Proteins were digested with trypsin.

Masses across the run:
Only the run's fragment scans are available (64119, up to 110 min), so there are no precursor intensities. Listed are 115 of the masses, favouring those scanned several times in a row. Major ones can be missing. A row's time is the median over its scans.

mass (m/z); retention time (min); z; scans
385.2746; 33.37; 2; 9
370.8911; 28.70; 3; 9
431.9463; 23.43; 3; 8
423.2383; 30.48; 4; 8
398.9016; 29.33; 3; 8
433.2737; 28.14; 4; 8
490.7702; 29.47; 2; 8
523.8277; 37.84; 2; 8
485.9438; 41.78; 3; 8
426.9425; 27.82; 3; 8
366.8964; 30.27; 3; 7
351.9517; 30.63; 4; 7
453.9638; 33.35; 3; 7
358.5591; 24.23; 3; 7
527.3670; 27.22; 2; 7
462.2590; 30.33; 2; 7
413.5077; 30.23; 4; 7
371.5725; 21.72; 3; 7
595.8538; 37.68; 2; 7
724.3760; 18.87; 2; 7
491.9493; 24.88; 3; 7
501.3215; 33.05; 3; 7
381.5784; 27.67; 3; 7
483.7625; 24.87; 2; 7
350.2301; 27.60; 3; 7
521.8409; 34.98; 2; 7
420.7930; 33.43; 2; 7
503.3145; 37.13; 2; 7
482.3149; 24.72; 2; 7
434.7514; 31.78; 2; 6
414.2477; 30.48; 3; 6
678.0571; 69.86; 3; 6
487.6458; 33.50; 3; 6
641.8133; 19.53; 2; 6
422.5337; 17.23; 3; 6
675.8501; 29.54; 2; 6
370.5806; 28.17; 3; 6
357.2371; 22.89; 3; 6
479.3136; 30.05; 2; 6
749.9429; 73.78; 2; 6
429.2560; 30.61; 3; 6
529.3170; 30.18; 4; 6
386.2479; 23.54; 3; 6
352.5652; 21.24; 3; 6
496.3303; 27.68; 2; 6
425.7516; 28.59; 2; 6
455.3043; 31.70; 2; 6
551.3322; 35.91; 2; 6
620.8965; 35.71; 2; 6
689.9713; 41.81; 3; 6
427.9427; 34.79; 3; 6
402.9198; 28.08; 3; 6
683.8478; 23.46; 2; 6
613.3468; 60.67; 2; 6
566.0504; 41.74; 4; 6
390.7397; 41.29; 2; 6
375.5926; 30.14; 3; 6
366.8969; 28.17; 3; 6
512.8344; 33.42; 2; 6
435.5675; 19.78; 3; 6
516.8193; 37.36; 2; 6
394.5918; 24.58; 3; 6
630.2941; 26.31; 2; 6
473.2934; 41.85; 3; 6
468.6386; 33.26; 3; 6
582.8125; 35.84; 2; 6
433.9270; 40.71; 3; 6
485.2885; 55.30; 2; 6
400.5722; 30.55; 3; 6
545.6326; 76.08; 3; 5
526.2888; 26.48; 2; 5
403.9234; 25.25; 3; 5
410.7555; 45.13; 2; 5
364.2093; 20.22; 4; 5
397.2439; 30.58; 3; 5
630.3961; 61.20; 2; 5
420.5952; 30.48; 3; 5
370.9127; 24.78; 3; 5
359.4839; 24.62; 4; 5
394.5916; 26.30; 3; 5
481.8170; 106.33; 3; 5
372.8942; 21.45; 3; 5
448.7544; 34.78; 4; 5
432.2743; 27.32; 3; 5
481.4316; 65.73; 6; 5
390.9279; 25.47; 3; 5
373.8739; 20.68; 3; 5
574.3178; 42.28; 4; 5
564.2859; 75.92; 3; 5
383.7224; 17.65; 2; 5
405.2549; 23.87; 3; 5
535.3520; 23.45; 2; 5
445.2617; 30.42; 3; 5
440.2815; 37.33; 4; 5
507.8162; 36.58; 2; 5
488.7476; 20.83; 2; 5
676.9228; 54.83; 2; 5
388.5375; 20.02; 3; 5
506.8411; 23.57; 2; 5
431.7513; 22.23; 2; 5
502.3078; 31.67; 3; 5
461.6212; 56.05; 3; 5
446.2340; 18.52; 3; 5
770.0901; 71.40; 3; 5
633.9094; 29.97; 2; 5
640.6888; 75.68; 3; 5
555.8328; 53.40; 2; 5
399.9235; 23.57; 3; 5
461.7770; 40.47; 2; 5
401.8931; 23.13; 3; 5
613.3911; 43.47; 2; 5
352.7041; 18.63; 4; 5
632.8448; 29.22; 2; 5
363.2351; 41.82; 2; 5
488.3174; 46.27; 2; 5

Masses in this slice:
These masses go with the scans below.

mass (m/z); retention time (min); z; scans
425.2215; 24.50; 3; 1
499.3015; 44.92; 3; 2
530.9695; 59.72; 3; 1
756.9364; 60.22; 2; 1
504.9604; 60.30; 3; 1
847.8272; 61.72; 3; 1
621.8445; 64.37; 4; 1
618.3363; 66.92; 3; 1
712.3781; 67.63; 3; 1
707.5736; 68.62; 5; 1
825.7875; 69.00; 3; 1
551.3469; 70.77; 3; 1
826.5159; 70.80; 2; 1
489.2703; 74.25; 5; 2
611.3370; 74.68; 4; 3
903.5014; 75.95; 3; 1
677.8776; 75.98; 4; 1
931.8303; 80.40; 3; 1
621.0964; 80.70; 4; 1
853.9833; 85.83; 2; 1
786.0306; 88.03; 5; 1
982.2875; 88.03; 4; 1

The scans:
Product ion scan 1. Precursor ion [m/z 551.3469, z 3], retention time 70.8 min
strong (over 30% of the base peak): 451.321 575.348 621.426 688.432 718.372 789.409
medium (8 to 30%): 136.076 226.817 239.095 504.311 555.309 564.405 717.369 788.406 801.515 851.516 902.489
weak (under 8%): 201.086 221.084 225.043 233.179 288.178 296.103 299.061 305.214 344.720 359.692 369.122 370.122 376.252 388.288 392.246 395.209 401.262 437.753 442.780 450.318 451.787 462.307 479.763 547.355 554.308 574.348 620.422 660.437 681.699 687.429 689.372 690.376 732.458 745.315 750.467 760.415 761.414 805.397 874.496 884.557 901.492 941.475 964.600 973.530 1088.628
Sequences that fit:
* (tmtpro)-AQAIITEGLK(tmtpro) (very strong, 99%)
Peak annotations: intact tag 305.214, b(1) 376.252, y(1) 451.321, b(2) 504.311, a(3) 547.355, y(2) 564.405, b(3) 575.348, y(3) 621.426, a(4) 660.437, b(4) 688.432, y(4)-18 732.458, y(4) 750.467, b(5) 801.515, y(5) 851.516, b(6)-18 884.557, y(6) 964.600, b(8) 1088.628

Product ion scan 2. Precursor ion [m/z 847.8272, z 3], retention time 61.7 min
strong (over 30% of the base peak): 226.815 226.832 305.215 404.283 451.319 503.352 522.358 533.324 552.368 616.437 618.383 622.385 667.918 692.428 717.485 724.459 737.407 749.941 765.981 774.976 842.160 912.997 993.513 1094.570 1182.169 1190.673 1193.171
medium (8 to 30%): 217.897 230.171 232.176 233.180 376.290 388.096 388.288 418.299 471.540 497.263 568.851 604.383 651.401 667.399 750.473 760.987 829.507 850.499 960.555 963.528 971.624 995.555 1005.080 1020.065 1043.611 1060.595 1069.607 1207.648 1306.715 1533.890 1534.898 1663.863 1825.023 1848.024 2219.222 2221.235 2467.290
Sequences that fit:
* (tmtpro)-IDGNK(tmtpro)VVLTPNDDTK(tmtpro) (very strong, 99%)
Peak annotations: intact tag 305.215, b(1) 418.299, y(1) 451.319, y(6)^2+ 497.263, b(2) 533.324, y(2) 552.368, b(5)^2+ 568.851, b(6)^2+ 618.383, y(3) 667.399, b(7)^2+ 667.918, b(8)^2+ 724.459, b(9)-18^2+ 765.981, b(9)^2+ 774.976, p-17^3+ 842.160, y(6) 993.513, b(13)^2+ 995.555, y(13)^2+ 1005.080, y(7) 1094.570, y(8) 1207.648, y(9) 1306.715

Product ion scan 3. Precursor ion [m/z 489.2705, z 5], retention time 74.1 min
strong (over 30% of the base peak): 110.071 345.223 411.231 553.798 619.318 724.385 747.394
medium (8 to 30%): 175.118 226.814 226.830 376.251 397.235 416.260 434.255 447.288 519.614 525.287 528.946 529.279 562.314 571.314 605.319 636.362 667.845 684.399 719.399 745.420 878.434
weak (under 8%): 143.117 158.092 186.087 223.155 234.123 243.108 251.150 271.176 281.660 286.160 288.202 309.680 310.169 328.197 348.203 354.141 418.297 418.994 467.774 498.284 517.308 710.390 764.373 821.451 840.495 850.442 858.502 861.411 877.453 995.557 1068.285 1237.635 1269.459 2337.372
Sequences that fit:
* (tmtpro)-EHIHIDGMPLHIIDTAGLR (very strong, 99%)
Peak annotations: H immonium 110.071, y(1)-17 158.092, y(1) 175.118, int HI-28 223.155, int HI 251.150, y(2)-17 271.176, b(2)^2+ 286.160, y(2) 288.202, y(3)-17 328.197, y(3) 345.223, int PLH 348.203, b(4)^2+ 411.231, y(4) 416.260, b(1) 434.255, b(5)^2+ 467.774, y(9)^2+ 498.284, y(5) 517.308, b(6)^2+ 525.287, b(11)^3+ 528.946, b(11)^3+ iso1 529.279, b(7)^2+ 553.798, b(2) 571.314, b(8)^2+ 619.318, b(9)^2+ 667.845, b(3) 684.399, b(10)^2+ 724.385, y(7) 745.420, b(4) 821.451, y(8)-18 840.495, y(8) 858.502, y(9) 995.557, b(8) 1237.635

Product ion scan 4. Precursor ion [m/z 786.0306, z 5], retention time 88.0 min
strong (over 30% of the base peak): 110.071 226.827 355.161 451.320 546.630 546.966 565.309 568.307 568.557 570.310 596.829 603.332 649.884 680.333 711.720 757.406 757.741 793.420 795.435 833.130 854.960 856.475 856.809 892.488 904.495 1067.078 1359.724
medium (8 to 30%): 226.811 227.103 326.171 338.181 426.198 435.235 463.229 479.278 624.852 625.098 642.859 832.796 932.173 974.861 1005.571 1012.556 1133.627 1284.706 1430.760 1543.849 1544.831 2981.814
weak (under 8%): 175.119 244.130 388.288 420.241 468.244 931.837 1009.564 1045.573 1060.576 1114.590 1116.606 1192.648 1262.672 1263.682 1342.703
Sequences that fit:
* (tmtpro)-DADK(tmtpro)LFHSDAVPIDHLIAPEQLVIDNIYR (very strong, 99%)
Peak annotations: H immonium 110.071, y(1) 175.119, int PE 227.103, int PID 326.171, y(2) 338.181, int PEQ 355.161, b(1) 420.241, int APEQ 426.198, int PIDH 463.229, int PEQL 468.244, b(7)^3+ 479.278, b(9)^3+ 546.630, b(9)^3+ iso1 546.966, y(4) 565.309, b(10)^3+ 570.310, b(11)^3+ 603.332, b(6)^2+ 649.884, y(5) 680.333, b(14)^3+ 711.720, b(15)^3+ 757.406, b(15)^3+ iso1 757.741, y(6) 793.420, b(17)^3+ 832.796, b(17)^3+ iso1 833.130, b(10)^2+ 854.960, b(18)^3+ 856.475, b(18)^3+ iso1 856.809, y(7) 892.488, b(11)^2+ 904.495, b(20)^3+ 931.837, b(20)^3+ iso1 932.173, y(8) 1005.571, b(13)^2+ 1009.564, b(14)^2+ 1067.078, y(9)-17 1116.606, y(9) 1133.627, y(10) 1262.672, y(10) iso1 1263.682, y(11)-17 1342.703, y(11) 1359.724, y(12) 1430.760, y(13) 1543.849

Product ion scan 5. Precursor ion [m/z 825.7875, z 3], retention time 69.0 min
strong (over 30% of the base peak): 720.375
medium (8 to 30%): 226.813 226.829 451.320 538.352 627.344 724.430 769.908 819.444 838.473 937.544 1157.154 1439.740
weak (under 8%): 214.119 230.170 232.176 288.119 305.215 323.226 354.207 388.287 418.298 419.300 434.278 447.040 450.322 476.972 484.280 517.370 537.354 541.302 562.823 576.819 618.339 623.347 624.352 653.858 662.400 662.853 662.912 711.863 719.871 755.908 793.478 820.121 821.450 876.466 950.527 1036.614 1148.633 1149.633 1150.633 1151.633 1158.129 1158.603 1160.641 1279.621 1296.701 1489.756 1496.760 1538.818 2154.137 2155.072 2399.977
Sequences that fit:
* (tmtpro)-RTEYINATADVVNWSK(tmtpro) (very strong, 99%)
Peak annotations: int VN 214.119, int TAD 288.119, intact tag 305.215, y(3)-17^2+ 354.207, y(1) 451.320, b(5)^2+ 484.280, y(2) 538.352, b(6)^2+ 541.302, b(7)^2+ 576.819, b(8)-18^2+ 618.339, b(8)^2+ 627.344, b(9)-18^2+ 653.858, b(10)-17^2+ 711.863, b(10)^2+ 720.375, y(3) 724.430, b(11)^2+ 769.908, b(12)^2+ 819.444, p-17^3+ 820.121, y(4)-17 821.450, y(4) 838.473, b(13)^2+ 876.466, y(5) 937.544, b(5)-17 950.527, y(6) 1036.614, y(7) 1151.633, b(10) 1439.740, b(11) 1538.818

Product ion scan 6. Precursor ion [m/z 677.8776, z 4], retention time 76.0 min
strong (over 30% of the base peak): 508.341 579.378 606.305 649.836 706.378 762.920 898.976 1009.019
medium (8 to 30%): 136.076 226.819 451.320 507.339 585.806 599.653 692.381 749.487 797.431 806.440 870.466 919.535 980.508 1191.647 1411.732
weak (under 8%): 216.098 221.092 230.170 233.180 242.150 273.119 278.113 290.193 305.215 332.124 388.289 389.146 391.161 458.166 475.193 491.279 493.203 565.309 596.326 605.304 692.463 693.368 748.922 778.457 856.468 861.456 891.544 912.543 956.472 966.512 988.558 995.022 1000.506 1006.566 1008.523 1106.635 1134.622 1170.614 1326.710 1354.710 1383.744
Sequences that fit:
* (tmtpro)-GEDPPRVDQLISQGYGLAGK(tmtpro) (very strong, 99%)
Peak annotations: Y immonium 136.076, int SQ 216.098, int GY 221.092, int QL 242.150, int SQG 273.119, int GYG 278.113, y(3)^2+ 290.193, intact tag 305.215, y(1) 451.320, b(2) 491.279, y(2) 508.341, int PPRVD 565.309, y(3) 579.378, b(8)^2+ 585.806, b(3) 606.305, b(9)^2+ 649.836, y(4) 692.463, int PPRVDQ 693.368, b(10)^2+ 706.378, y(5) 749.487, b(11)^2+ 762.920, b(12)-18^2+ 797.431, b(12)^2+ 806.440, b(13)-18^2+ 861.456, b(13)^2+ 870.466, b(14)^2+ 898.976, y(6) 912.543, b(15)^2+ 980.508, b(16)-17^2+ 1000.506, b(16)^2+ 1009.019, b(8) 1170.614

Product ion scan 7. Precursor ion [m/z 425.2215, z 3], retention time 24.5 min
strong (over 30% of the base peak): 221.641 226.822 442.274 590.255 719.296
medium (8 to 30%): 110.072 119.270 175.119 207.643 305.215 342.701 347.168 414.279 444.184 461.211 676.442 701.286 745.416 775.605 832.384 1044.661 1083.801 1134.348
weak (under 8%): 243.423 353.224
Sequences that fit:
* (tmtpro)-HLQ(deam)ENGDR (very strong, 99%)
Peak annotations: H immonium 110.072, y(1) 175.119, b(1)^2+ 221.641, intact tag 305.215, b(3)^2+ 342.701, y(3) 347.168, a(1) 414.279, b(1) 442.274, y(4)-17 444.184, y(4) 461.211, y(5) 590.255, y(6)-18 701.286, y(6) 719.296, y(7) 832.384

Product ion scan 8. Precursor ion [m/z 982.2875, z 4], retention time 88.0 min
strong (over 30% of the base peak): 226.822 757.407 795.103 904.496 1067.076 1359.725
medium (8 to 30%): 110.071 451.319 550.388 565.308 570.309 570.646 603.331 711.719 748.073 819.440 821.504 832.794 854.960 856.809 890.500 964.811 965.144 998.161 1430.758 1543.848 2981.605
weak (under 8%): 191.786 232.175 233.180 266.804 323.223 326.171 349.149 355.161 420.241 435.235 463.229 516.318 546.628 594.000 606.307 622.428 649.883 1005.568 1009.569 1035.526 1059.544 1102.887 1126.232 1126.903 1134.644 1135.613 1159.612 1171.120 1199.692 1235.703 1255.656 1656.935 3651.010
Same neutral mass as scan 4, at another charge and at about the same time. Shared peaks include scan 4's b(14)^3+, b(15)^3+, b(17)^3+, y(4), y(8), y(11), y(12) and y(13).
Sequences that fit:
* (tmtpro)-DADK(tmtpro)LFHSDAVPIDHLIAPEQLVIDNIYR (very strong, 99%)
Peak annotations: H immonium 110.071, int PID 326.171, int PEQ 355.161, b(1) 420.241, int PIDH 463.229, b(9)^3+ 546.628, y(4) 565.308, b(10)^3+ 570.309, b(10)^3+ iso1 570.646, b(11)^3+ 603.331, b(3) 606.307, b(6)^2+ 649.883, b(14)^3+ 711.719, b(15)^3+ 757.407, b(16)^3+ 795.103, b(9)^2+ 819.440, b(17)^3+ 832.794, b(10)^2+ 854.960, b(11)^2+ 904.496, y(8) 1005.568, b(13)^2+ 1009.569, b(14)^2+ 1067.076, b(15)^2+ 1135.613, y(11) 1359.725, y(12) 1430.758, y(13) 1543.848, y(14) 1656.935

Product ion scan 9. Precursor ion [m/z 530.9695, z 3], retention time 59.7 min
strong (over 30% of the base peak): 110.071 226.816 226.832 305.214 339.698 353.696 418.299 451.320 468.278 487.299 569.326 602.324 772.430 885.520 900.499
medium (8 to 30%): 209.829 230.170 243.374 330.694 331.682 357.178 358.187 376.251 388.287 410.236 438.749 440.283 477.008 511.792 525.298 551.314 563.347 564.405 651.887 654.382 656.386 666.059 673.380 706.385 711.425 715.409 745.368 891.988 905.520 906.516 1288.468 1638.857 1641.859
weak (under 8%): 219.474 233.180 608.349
Sequences that fit:
* (tmtpro)-YTHLGIDQLAR (very strong, 99%)
Peak annotations: H immonium 110.071, intact tag 305.214, b(3)^2+ 353.696, int IDQ 357.178, b(4)^2+ 410.236, b(5)^2+ 438.749, a(1) 440.283, b(1) 468.278, y(4) 487.299, y(9)^2+ 511.792, p-17^3+ 525.298, b(2)-18 551.314, b(2) 569.326, y(5) 602.324, b(9)^2+ 673.380, b(3) 706.385, y(6) 715.409, y(7) 772.430, y(8) 885.520

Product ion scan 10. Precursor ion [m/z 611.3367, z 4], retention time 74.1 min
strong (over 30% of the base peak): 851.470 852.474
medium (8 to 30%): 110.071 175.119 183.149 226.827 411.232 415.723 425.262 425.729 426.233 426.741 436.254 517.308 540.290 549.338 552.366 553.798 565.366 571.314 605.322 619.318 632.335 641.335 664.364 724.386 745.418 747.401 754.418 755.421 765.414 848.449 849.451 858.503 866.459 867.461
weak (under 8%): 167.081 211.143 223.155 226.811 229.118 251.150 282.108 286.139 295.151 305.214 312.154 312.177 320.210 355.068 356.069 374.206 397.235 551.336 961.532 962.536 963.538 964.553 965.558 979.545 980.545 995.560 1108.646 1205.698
Same neutral mass as scan 3, in a different charge state and at about the same time. Recurring here: scan 3's b(7)^2+, b(8)^2+, b(10)^2+, y(1), y(5), y(7), y(8) and y(9).
Sequences that fit:
* (tmtpro)-EHIHIDGMPLHIIDTAGLR (very strong, 99%)
Peak annotations: H immonium 110.071, y(1) 175.119, int IDG 286.139, intact tag 305.214, b(4)^2+ 411.232, y(5) 517.308, b(7)^2+ 553.798, b(2) 571.314, b(8)^2+ 619.318, y(6) 632.335, b(10)^2+ 724.386, y(7) 745.418, b(12)^2+ 849.451, y(8) 858.503, y(9) 995.560, y(10) 1108.646, y(11) 1205.698
Another precursor seems to contribute: (tmtpro)-MIDTTLPLTDIHR, charge 3, m/z 610.68; its peaks: y(2) 312.177, y(3) 425.262, y(4) 540.290, b(2) 549.338, y(5) 641.335, b(3) 664.364, y(6) 754.418, b(4) 765.414, y(7) 851.470, b(5) 866.459, y(8) 964.553, b(6) 979.545

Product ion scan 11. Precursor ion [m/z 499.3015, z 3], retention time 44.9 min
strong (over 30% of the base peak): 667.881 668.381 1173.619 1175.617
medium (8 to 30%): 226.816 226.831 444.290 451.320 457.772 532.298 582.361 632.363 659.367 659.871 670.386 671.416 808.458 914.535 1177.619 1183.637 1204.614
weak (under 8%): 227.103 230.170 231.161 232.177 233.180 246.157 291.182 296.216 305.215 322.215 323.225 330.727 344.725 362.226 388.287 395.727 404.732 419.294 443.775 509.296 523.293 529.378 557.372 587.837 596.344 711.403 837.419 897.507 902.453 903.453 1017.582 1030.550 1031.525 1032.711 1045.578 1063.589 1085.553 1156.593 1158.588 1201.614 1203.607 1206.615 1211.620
Sequences that fit:
* (tmtpro)-RINPEMK(tmtpro) (very strong, 99%)
Peak annotations: b(1)^2+ 231.161, intact tag 305.215, b(3)^2+ 344.725, y(4)-18^2+ 395.727, y(4)^2+ 404.732, y(1) 451.320, b(5)^2+ 457.772, b(6)^2+ 523.293, b(2)-17 557.372, y(2) 582.361, b(3)-17 671.416, y(3) 711.403, y(4) 808.458, b(5)-17 897.507, b(5) 914.535, a(6) 1017.582, b(6) 1045.578

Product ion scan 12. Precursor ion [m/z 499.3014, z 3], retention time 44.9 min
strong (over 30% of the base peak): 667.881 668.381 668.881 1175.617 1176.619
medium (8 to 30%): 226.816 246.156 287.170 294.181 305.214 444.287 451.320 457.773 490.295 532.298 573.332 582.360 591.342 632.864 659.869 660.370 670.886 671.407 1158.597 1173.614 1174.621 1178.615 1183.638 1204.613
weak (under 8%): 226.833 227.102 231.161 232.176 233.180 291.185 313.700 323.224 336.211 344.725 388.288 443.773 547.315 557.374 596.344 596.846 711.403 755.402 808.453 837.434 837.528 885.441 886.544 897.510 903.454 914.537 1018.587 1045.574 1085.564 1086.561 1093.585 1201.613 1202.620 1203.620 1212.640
Same precursor as scan 11 and at about the same time. Shared peaks include that scan's b(3)^2+, b(5), b(5)^2+, b(6), y(1), y(2), y(3) and y(4).
Sequences that fit:
* (tmtpro)-RINPEMK(tmtpro) (strong, 90%)
Peak annotations: b(1)^2+ 231.161, intact tag 305.214, b(3)-17^2+ 336.211, b(3)^2+ 344.725, y(1) 451.320, b(5)^2+ 457.773, b(2)-17 557.374, y(2) 582.360, y(3) 711.403, y(4) 808.453, a(5) 886.544, b(5)-17 897.510, b(5) 914.537, b(6) 1045.574

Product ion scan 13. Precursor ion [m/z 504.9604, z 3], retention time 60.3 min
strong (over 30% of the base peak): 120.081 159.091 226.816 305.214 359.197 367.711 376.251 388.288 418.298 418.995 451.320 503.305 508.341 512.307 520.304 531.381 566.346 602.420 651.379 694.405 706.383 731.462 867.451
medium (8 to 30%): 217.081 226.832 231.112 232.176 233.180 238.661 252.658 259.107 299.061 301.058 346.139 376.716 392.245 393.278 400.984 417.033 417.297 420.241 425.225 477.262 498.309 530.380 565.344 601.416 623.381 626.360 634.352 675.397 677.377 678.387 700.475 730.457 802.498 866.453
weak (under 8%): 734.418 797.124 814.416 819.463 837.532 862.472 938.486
Sequences that fit:
* (tmtpro)-SQWLQDK(tmtpro) (very strong, 98%)
Peak annotations: W immonium 159.091, intact tag 305.214, b(1) 392.245, y(1) 451.320, b(2) 520.304, y(2) 566.346, y(3)-17 677.377, a(3) 678.387, y(3) 694.405, b(3) 706.383, b(4) 819.463

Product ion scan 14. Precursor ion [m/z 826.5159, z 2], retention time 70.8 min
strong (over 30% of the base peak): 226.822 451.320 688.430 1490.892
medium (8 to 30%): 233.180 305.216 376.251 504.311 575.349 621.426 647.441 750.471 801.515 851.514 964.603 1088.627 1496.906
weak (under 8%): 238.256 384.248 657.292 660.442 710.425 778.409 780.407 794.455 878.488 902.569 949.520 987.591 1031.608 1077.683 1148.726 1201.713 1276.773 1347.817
The same neutral mass as scan 1, at another charge and at about the same time. Shared peaks include that scan's b(4), b(5), b(8), y(1), y(3), y(4), y(5) and y(6).
Sequences that fit:
* (tmtpro)-AQAIITEGLK(tmtpro) (very strong, 99%)
Peak annotations: intact tag 305.216, b(1) 376.251, y(1) 451.320, b(2) 504.311, b(3) 575.349, y(3) 621.426, a(4) 660.442, b(4) 688.430, y(4) 750.471, b(5) 801.515, y(5) 851.514, b(6) 902.569, y(6) 964.603, b(7) 1031.608, y(7) 1077.683, b(8) 1088.627, y(8) 1148.726, b(9) 1201.713, y(9) 1276.773

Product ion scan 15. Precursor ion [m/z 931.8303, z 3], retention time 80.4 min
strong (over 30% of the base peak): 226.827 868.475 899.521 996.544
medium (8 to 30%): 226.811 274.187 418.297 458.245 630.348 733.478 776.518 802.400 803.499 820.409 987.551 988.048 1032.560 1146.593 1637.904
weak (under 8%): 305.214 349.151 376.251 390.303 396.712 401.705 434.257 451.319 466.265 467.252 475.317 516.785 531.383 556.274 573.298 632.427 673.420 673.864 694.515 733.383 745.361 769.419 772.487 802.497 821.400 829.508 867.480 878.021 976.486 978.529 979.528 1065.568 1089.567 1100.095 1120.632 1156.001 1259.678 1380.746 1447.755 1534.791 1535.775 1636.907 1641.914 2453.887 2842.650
Sequences that fit:
* (tmtpro)-EQGGGSIVNISSTLGLRPQGPTSAY (very strong, 99%)
Peak annotations: intact tag 305.214, b(1) 434.257, y(12)^2+ 630.348, b(5) 733.383, b(6)-18 802.400, b(6) 820.409, y(9) 976.486, b(17)-18^2+ 978.529, b(17)^2+ 987.551, b(17)^2+ iso1 988.048, b(8) 1032.560, y(10) 1089.567, b(19)^2+ 1100.095, b(9) 1146.593, b(10) 1259.678, y(14) 1447.755, b(13) 1534.791

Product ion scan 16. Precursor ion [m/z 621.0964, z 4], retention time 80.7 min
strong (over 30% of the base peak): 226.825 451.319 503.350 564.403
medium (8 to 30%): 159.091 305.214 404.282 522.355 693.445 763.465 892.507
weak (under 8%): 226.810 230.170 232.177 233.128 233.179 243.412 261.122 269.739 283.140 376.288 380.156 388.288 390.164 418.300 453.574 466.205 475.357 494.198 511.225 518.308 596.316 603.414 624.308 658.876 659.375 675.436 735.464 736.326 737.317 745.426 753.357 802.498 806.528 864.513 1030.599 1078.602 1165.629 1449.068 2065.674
Sequences that fit:
* (tmtpro)-VVPYEWSPGQGGNIEIK(tmtpro) (very strong, 99%)
Peak annotations: W immonium 159.091, int PY-28 233.128, int PY 261.122, int PGQ 283.140, intact tag 305.214, a(1) 376.288, int PYE 390.164, b(1) 404.282, y(1) 451.319, a(2) 475.357, b(2) 503.350, int PGQGGN 511.225, y(2) 564.403, y(10)^2+ 658.876, y(10)^2+ iso1 659.375, y(3)-18 675.436, y(3) 693.445, b(4) 763.465, y(4) 806.528, a(5) 864.513, b(5) 892.507, b(7) 1165.629

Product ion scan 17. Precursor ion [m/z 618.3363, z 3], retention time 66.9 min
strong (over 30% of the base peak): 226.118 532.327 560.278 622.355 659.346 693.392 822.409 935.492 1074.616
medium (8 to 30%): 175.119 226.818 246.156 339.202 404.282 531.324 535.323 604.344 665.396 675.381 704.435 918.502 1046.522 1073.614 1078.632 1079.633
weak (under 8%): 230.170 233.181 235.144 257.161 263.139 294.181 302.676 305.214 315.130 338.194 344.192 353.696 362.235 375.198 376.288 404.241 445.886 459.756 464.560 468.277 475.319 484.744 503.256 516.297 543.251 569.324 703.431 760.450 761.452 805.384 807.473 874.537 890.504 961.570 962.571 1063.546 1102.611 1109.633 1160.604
Sequences that fit:
* (tmtpro)-VMSAPQLYVGQEAR (very strong, 99%)
Peak annotations: y(1) 175.119, int PQ 226.118, int YV-28 235.144, y(2) 246.156, int YV 263.139, intact tag 305.214, int GQE 315.130, int PQL 339.202, y(3) 375.198, a(1) 376.288, b(1) 404.282, y(4) 503.256, b(2) 535.323, y(5)-17 543.251, y(5) 560.278, b(3)-18 604.344, b(3) 622.355, y(6) 659.346, a(4) 665.396, b(4)-18 675.381, b(4) 693.392, y(7)-17 805.384, y(7) 822.409, a(6) 890.504, b(6) 918.502, y(8) 935.492, y(9)-17 1046.522, y(9) 1063.546, y(10) 1160.604

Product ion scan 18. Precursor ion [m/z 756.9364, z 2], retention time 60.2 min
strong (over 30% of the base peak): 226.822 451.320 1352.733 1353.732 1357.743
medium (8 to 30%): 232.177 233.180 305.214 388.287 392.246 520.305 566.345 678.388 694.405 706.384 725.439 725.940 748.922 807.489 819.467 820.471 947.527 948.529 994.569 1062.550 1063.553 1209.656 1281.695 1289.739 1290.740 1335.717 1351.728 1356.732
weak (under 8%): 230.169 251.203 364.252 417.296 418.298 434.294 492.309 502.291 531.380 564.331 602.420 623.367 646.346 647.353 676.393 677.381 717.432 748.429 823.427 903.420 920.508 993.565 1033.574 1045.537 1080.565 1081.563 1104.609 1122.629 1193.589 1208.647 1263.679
The same neutral mass as scan 13, in a different charge state and at about the same time. The peaks in common include that scan's b(1), b(2), b(3), b(4), y(1), y(2) and y(3).
Sequences that fit:
* (tmtpro)-SQWLQDK(tmtpro) (very strong, 99%)
Peak annotations: intact tag 305.214, a(1) 364.252, b(1) 392.246, y(1)-17 434.294, y(1) 451.320, a(2) 492.309, b(2)-18 502.291, b(2) 520.305, y(2) 566.345, y(3)-18 676.393, y(3)-17 677.381, a(3) 678.388, y(3) 694.405, b(3) 706.384, p-17^2+ 748.429, y(4) 807.489, b(4) 819.467, b(5) 947.527, y(5) 993.565, b(6) 1062.550, y(6)-17 1104.609

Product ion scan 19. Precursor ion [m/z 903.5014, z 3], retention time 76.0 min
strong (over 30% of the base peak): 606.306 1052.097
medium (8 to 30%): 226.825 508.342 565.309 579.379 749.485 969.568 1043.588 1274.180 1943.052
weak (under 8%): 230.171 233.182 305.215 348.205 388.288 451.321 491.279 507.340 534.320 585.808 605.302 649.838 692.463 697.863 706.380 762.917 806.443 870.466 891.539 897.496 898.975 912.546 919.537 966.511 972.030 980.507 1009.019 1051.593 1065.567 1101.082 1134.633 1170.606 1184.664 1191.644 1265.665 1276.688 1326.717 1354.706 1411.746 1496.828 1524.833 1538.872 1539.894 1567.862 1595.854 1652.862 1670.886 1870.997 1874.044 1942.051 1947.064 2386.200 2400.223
The same neutral mass as scan 6, at another charge and at about the same time. Recurring here: that scan's b(15)^2+, b(16)^2+, y(1), y(2), y(3), y(4), y(5) and y(6).
Sequences that fit:
* (tmtpro)-GEDPPRVDQLISQGYGLAGK(tmtpro) (very strong, 99%)
Peak annotations: intact tag 305.215, y(1) 451.321, b(2) 491.279, y(2) 508.342, int PPRVD 565.309, y(3) 579.379, b(8)^2+ 585.808, b(3) 606.306, b(9)^2+ 649.838, y(4) 692.463, b(10)-17^2+ 697.863, b(10)^2+ 706.380, y(5) 749.485, b(11)^2+ 762.917, b(12)^2+ 806.443, b(13)^2+ 870.466, p-18^3+ 897.496, b(14)^2+ 898.975, y(6) 912.546, y(7) 969.568, b(15)^2+ 980.507, b(16)^2+ 1009.019, y(17)-17^2+ 1043.588, y(17)^2+ 1052.097, b(17)^2+ 1065.567, b(18)^2+ 1101.082, b(8) 1170.606, y(9) 1184.664, b(10) 1411.746, b(11) 1524.833

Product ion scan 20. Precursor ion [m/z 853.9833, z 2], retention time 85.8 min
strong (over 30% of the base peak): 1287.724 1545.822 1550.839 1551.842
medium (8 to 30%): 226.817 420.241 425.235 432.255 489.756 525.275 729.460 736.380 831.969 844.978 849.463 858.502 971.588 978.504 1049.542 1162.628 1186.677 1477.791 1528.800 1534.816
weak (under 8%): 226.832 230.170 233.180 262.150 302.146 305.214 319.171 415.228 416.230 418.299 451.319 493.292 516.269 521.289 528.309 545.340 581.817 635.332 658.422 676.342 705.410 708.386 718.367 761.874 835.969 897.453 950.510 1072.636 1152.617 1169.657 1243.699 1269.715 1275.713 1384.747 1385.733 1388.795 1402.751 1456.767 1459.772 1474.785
Sequences that fit:
* (tmtpro)-DTNTIEALILGSR (very strong, 99%)
Peak annotations: y(2) 262.150, y(3)-17 302.146, intact tag 305.214, y(3) 319.171, y(4)-17 415.228, b(1) 420.241, y(4) 432.255, a(2) 493.292, b(2) 521.289, y(5)-17 528.309, y(5) 545.340, b(3) 635.332, y(6) 658.422, a(4) 708.386, b(4)-18 718.367, y(7) 729.460, b(4) 736.380, p-18^2+ 844.978, b(5) 849.463, y(8) 858.502, a(6) 950.510, y(9) 971.588, b(6) 978.504, b(7) 1049.542, y(10) 1072.636, b(8) 1162.628, y(11)-17 1169.657, y(11) 1186.677, y(12)-18 1269.715, b(9) 1275.713, y(12) 1287.724, b(10) 1388.795

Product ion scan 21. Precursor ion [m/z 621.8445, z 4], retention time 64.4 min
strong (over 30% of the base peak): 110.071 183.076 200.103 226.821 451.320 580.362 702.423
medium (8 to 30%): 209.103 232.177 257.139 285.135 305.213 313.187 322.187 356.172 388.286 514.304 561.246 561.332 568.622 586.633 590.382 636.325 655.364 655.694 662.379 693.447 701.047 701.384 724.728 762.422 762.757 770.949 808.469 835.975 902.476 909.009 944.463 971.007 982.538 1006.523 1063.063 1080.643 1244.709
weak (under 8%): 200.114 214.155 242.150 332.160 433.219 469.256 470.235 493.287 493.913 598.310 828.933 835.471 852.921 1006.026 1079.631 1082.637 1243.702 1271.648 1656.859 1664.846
Sequences that fit:
* AQIAHFFEHYK(tmtpro)DLEK(tmtpro) (very strong, 99%)
Peak annotations: H immonium 110.071, b(2)-17 183.076, b(2) 200.103, int AH 209.103, int QI-28 214.155, int QI 242.150, int HF-28 257.139, int HF 285.135, intact tag 305.213, b(3) 313.187, int IAH 322.187, int AHF 356.172, y(1) 451.320, int IAHF 469.256, y(7)^3+ 514.304, int HFFE 561.246, y(2) 580.362, y(10)^3+ 655.364, y(10)^3+ iso1 655.694, y(3) 693.447, y(11)^3+ 701.047, y(11)^3+ iso1 701.384, y(6)^2+ 702.423, y(12)^3+ 724.728, y(13)^3+ 762.422, y(13)^3+ iso1 762.757, y(7)^2+ 770.949, y(4) 808.469, y(8)^2+ 835.471, y(9)^2+ 909.009, b(8) 944.463, y(10)^2+ 982.538

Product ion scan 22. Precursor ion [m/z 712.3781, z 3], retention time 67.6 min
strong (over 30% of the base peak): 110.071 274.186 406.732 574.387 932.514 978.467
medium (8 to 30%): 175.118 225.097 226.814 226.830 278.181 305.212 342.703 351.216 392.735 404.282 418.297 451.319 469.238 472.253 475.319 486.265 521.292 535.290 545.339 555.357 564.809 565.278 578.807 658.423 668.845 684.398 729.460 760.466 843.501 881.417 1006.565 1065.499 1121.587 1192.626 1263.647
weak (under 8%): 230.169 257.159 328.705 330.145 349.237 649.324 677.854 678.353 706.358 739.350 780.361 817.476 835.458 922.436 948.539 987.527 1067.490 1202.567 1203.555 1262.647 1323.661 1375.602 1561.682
Sequences that fit:
* (tmtpro)-LHEQMADYNALGITVR (very strong, 99%)
Peak annotations: H immonium 110.071, y(1) 175.118, y(2)-17 257.159, y(2) 274.186, b(2)^2+ 278.181, intact tag 305.212, b(3)^2+ 342.703, b(4)^2+ 406.732, b(1) 418.297, b(5)^2+ 472.253, y(5) 545.339, b(2) 555.357, b(7)^2+ 565.278, y(6) 658.423, b(3) 684.398, y(7) 729.460, b(10)^2+ 739.350, y(8) 843.501, y(9) 1006.565, y(10) 1121.587, y(11) 1192.626, y(12) 1323.661

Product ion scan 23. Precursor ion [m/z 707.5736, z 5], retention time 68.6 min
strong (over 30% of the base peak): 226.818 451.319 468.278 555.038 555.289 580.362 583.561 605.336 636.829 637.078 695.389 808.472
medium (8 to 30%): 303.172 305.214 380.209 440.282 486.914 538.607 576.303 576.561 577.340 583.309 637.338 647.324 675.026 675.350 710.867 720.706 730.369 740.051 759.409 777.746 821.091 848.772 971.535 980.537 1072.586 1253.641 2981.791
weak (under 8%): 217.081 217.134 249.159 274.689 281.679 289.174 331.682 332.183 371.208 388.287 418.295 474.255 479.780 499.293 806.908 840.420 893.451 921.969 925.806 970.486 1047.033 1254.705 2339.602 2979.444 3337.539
Sequences that fit:
* (tmtpro)-YHPGPFAGSEK(tmtpro)ENHGLMTYLDEK(tmtpro) at M+1 (very strong, 98%)
Peak annotations: int SE 217.081, y(2)-18^2+ 281.679, b(2)^2+ 303.172, intact tag 305.214, b(4)-18^2+ 371.208, b(4)^2+ 380.209, a(1) 440.282, y(1) 451.319, b(1) 468.278, a(2) 577.340, y(2) 580.362, b(2) 605.336, b(13)^3+ 675.026, y(3) 695.389, b(14)^3+ 720.706, b(4) 759.409, y(4) 808.472, b(17)^3+ 821.091, y(5) 971.535, y(6) 1072.586

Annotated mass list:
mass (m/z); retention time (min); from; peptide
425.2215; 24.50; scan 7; (tmtpro)-HLQ(deam)ENGDR
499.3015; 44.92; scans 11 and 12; (tmtpro)-RINPEMK(tmtpro)
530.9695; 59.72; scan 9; (tmtpro)-YTHLGIDQLAR
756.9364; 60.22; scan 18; (tmtpro)-SQWLQDK(tmtpro)
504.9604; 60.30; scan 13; (tmtpro)-SQWLQDK(tmtpro)
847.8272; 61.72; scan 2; (tmtpro)-IDGNK(tmtpro)VVLTPNDDTK(tmtpro)
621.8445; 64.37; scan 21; AQIAHFFEHYK(tmtpro)DLEK(tmtpro)
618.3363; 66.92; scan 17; (tmtpro)-VMSAPQLYVGQEAR
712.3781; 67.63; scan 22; (tmtpro)-LHEQMADYNALGITVR
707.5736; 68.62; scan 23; (tmtpro)-YHPGPFAGSEK(tmtpro)ENHGLMTYLDEK(tmtpro) at M+1
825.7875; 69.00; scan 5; (tmtpro)-RTEYINATADVVNWSK(tmtpro)
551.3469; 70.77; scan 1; (tmtpro)-AQAIITEGLK(tmtpro)
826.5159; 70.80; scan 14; (tmtpro)-AQAIITEGLK(tmtpro)
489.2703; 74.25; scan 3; (tmtpro)-EHIHIDGMPLHIIDTAGLR
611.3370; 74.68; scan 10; (tmtpro)-EHIHIDGMPLHIIDTAGLR
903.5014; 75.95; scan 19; (tmtpro)-GEDPPRVDQLISQGYGLAGK(tmtpro)
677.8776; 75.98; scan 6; (tmtpro)-GEDPPRVDQLISQGYGLAGK(tmtpro)
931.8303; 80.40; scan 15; (tmtpro)-EQGGGSIVNISSTLGLRPQGPTSAY
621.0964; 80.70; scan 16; (tmtpro)-VVPYEWSPGQGGNIEIK(tmtpro)
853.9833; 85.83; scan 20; (tmtpro)-DTNTIEALILGSR
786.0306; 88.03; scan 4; (tmtpro)-DADK(tmtpro)LFHSDAVPIDHLIAPEQLVIDNIYR
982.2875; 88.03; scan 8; (tmtpro)-DADK(tmtpro)LFHSDAVPIDHLIAPEQLVIDNIYR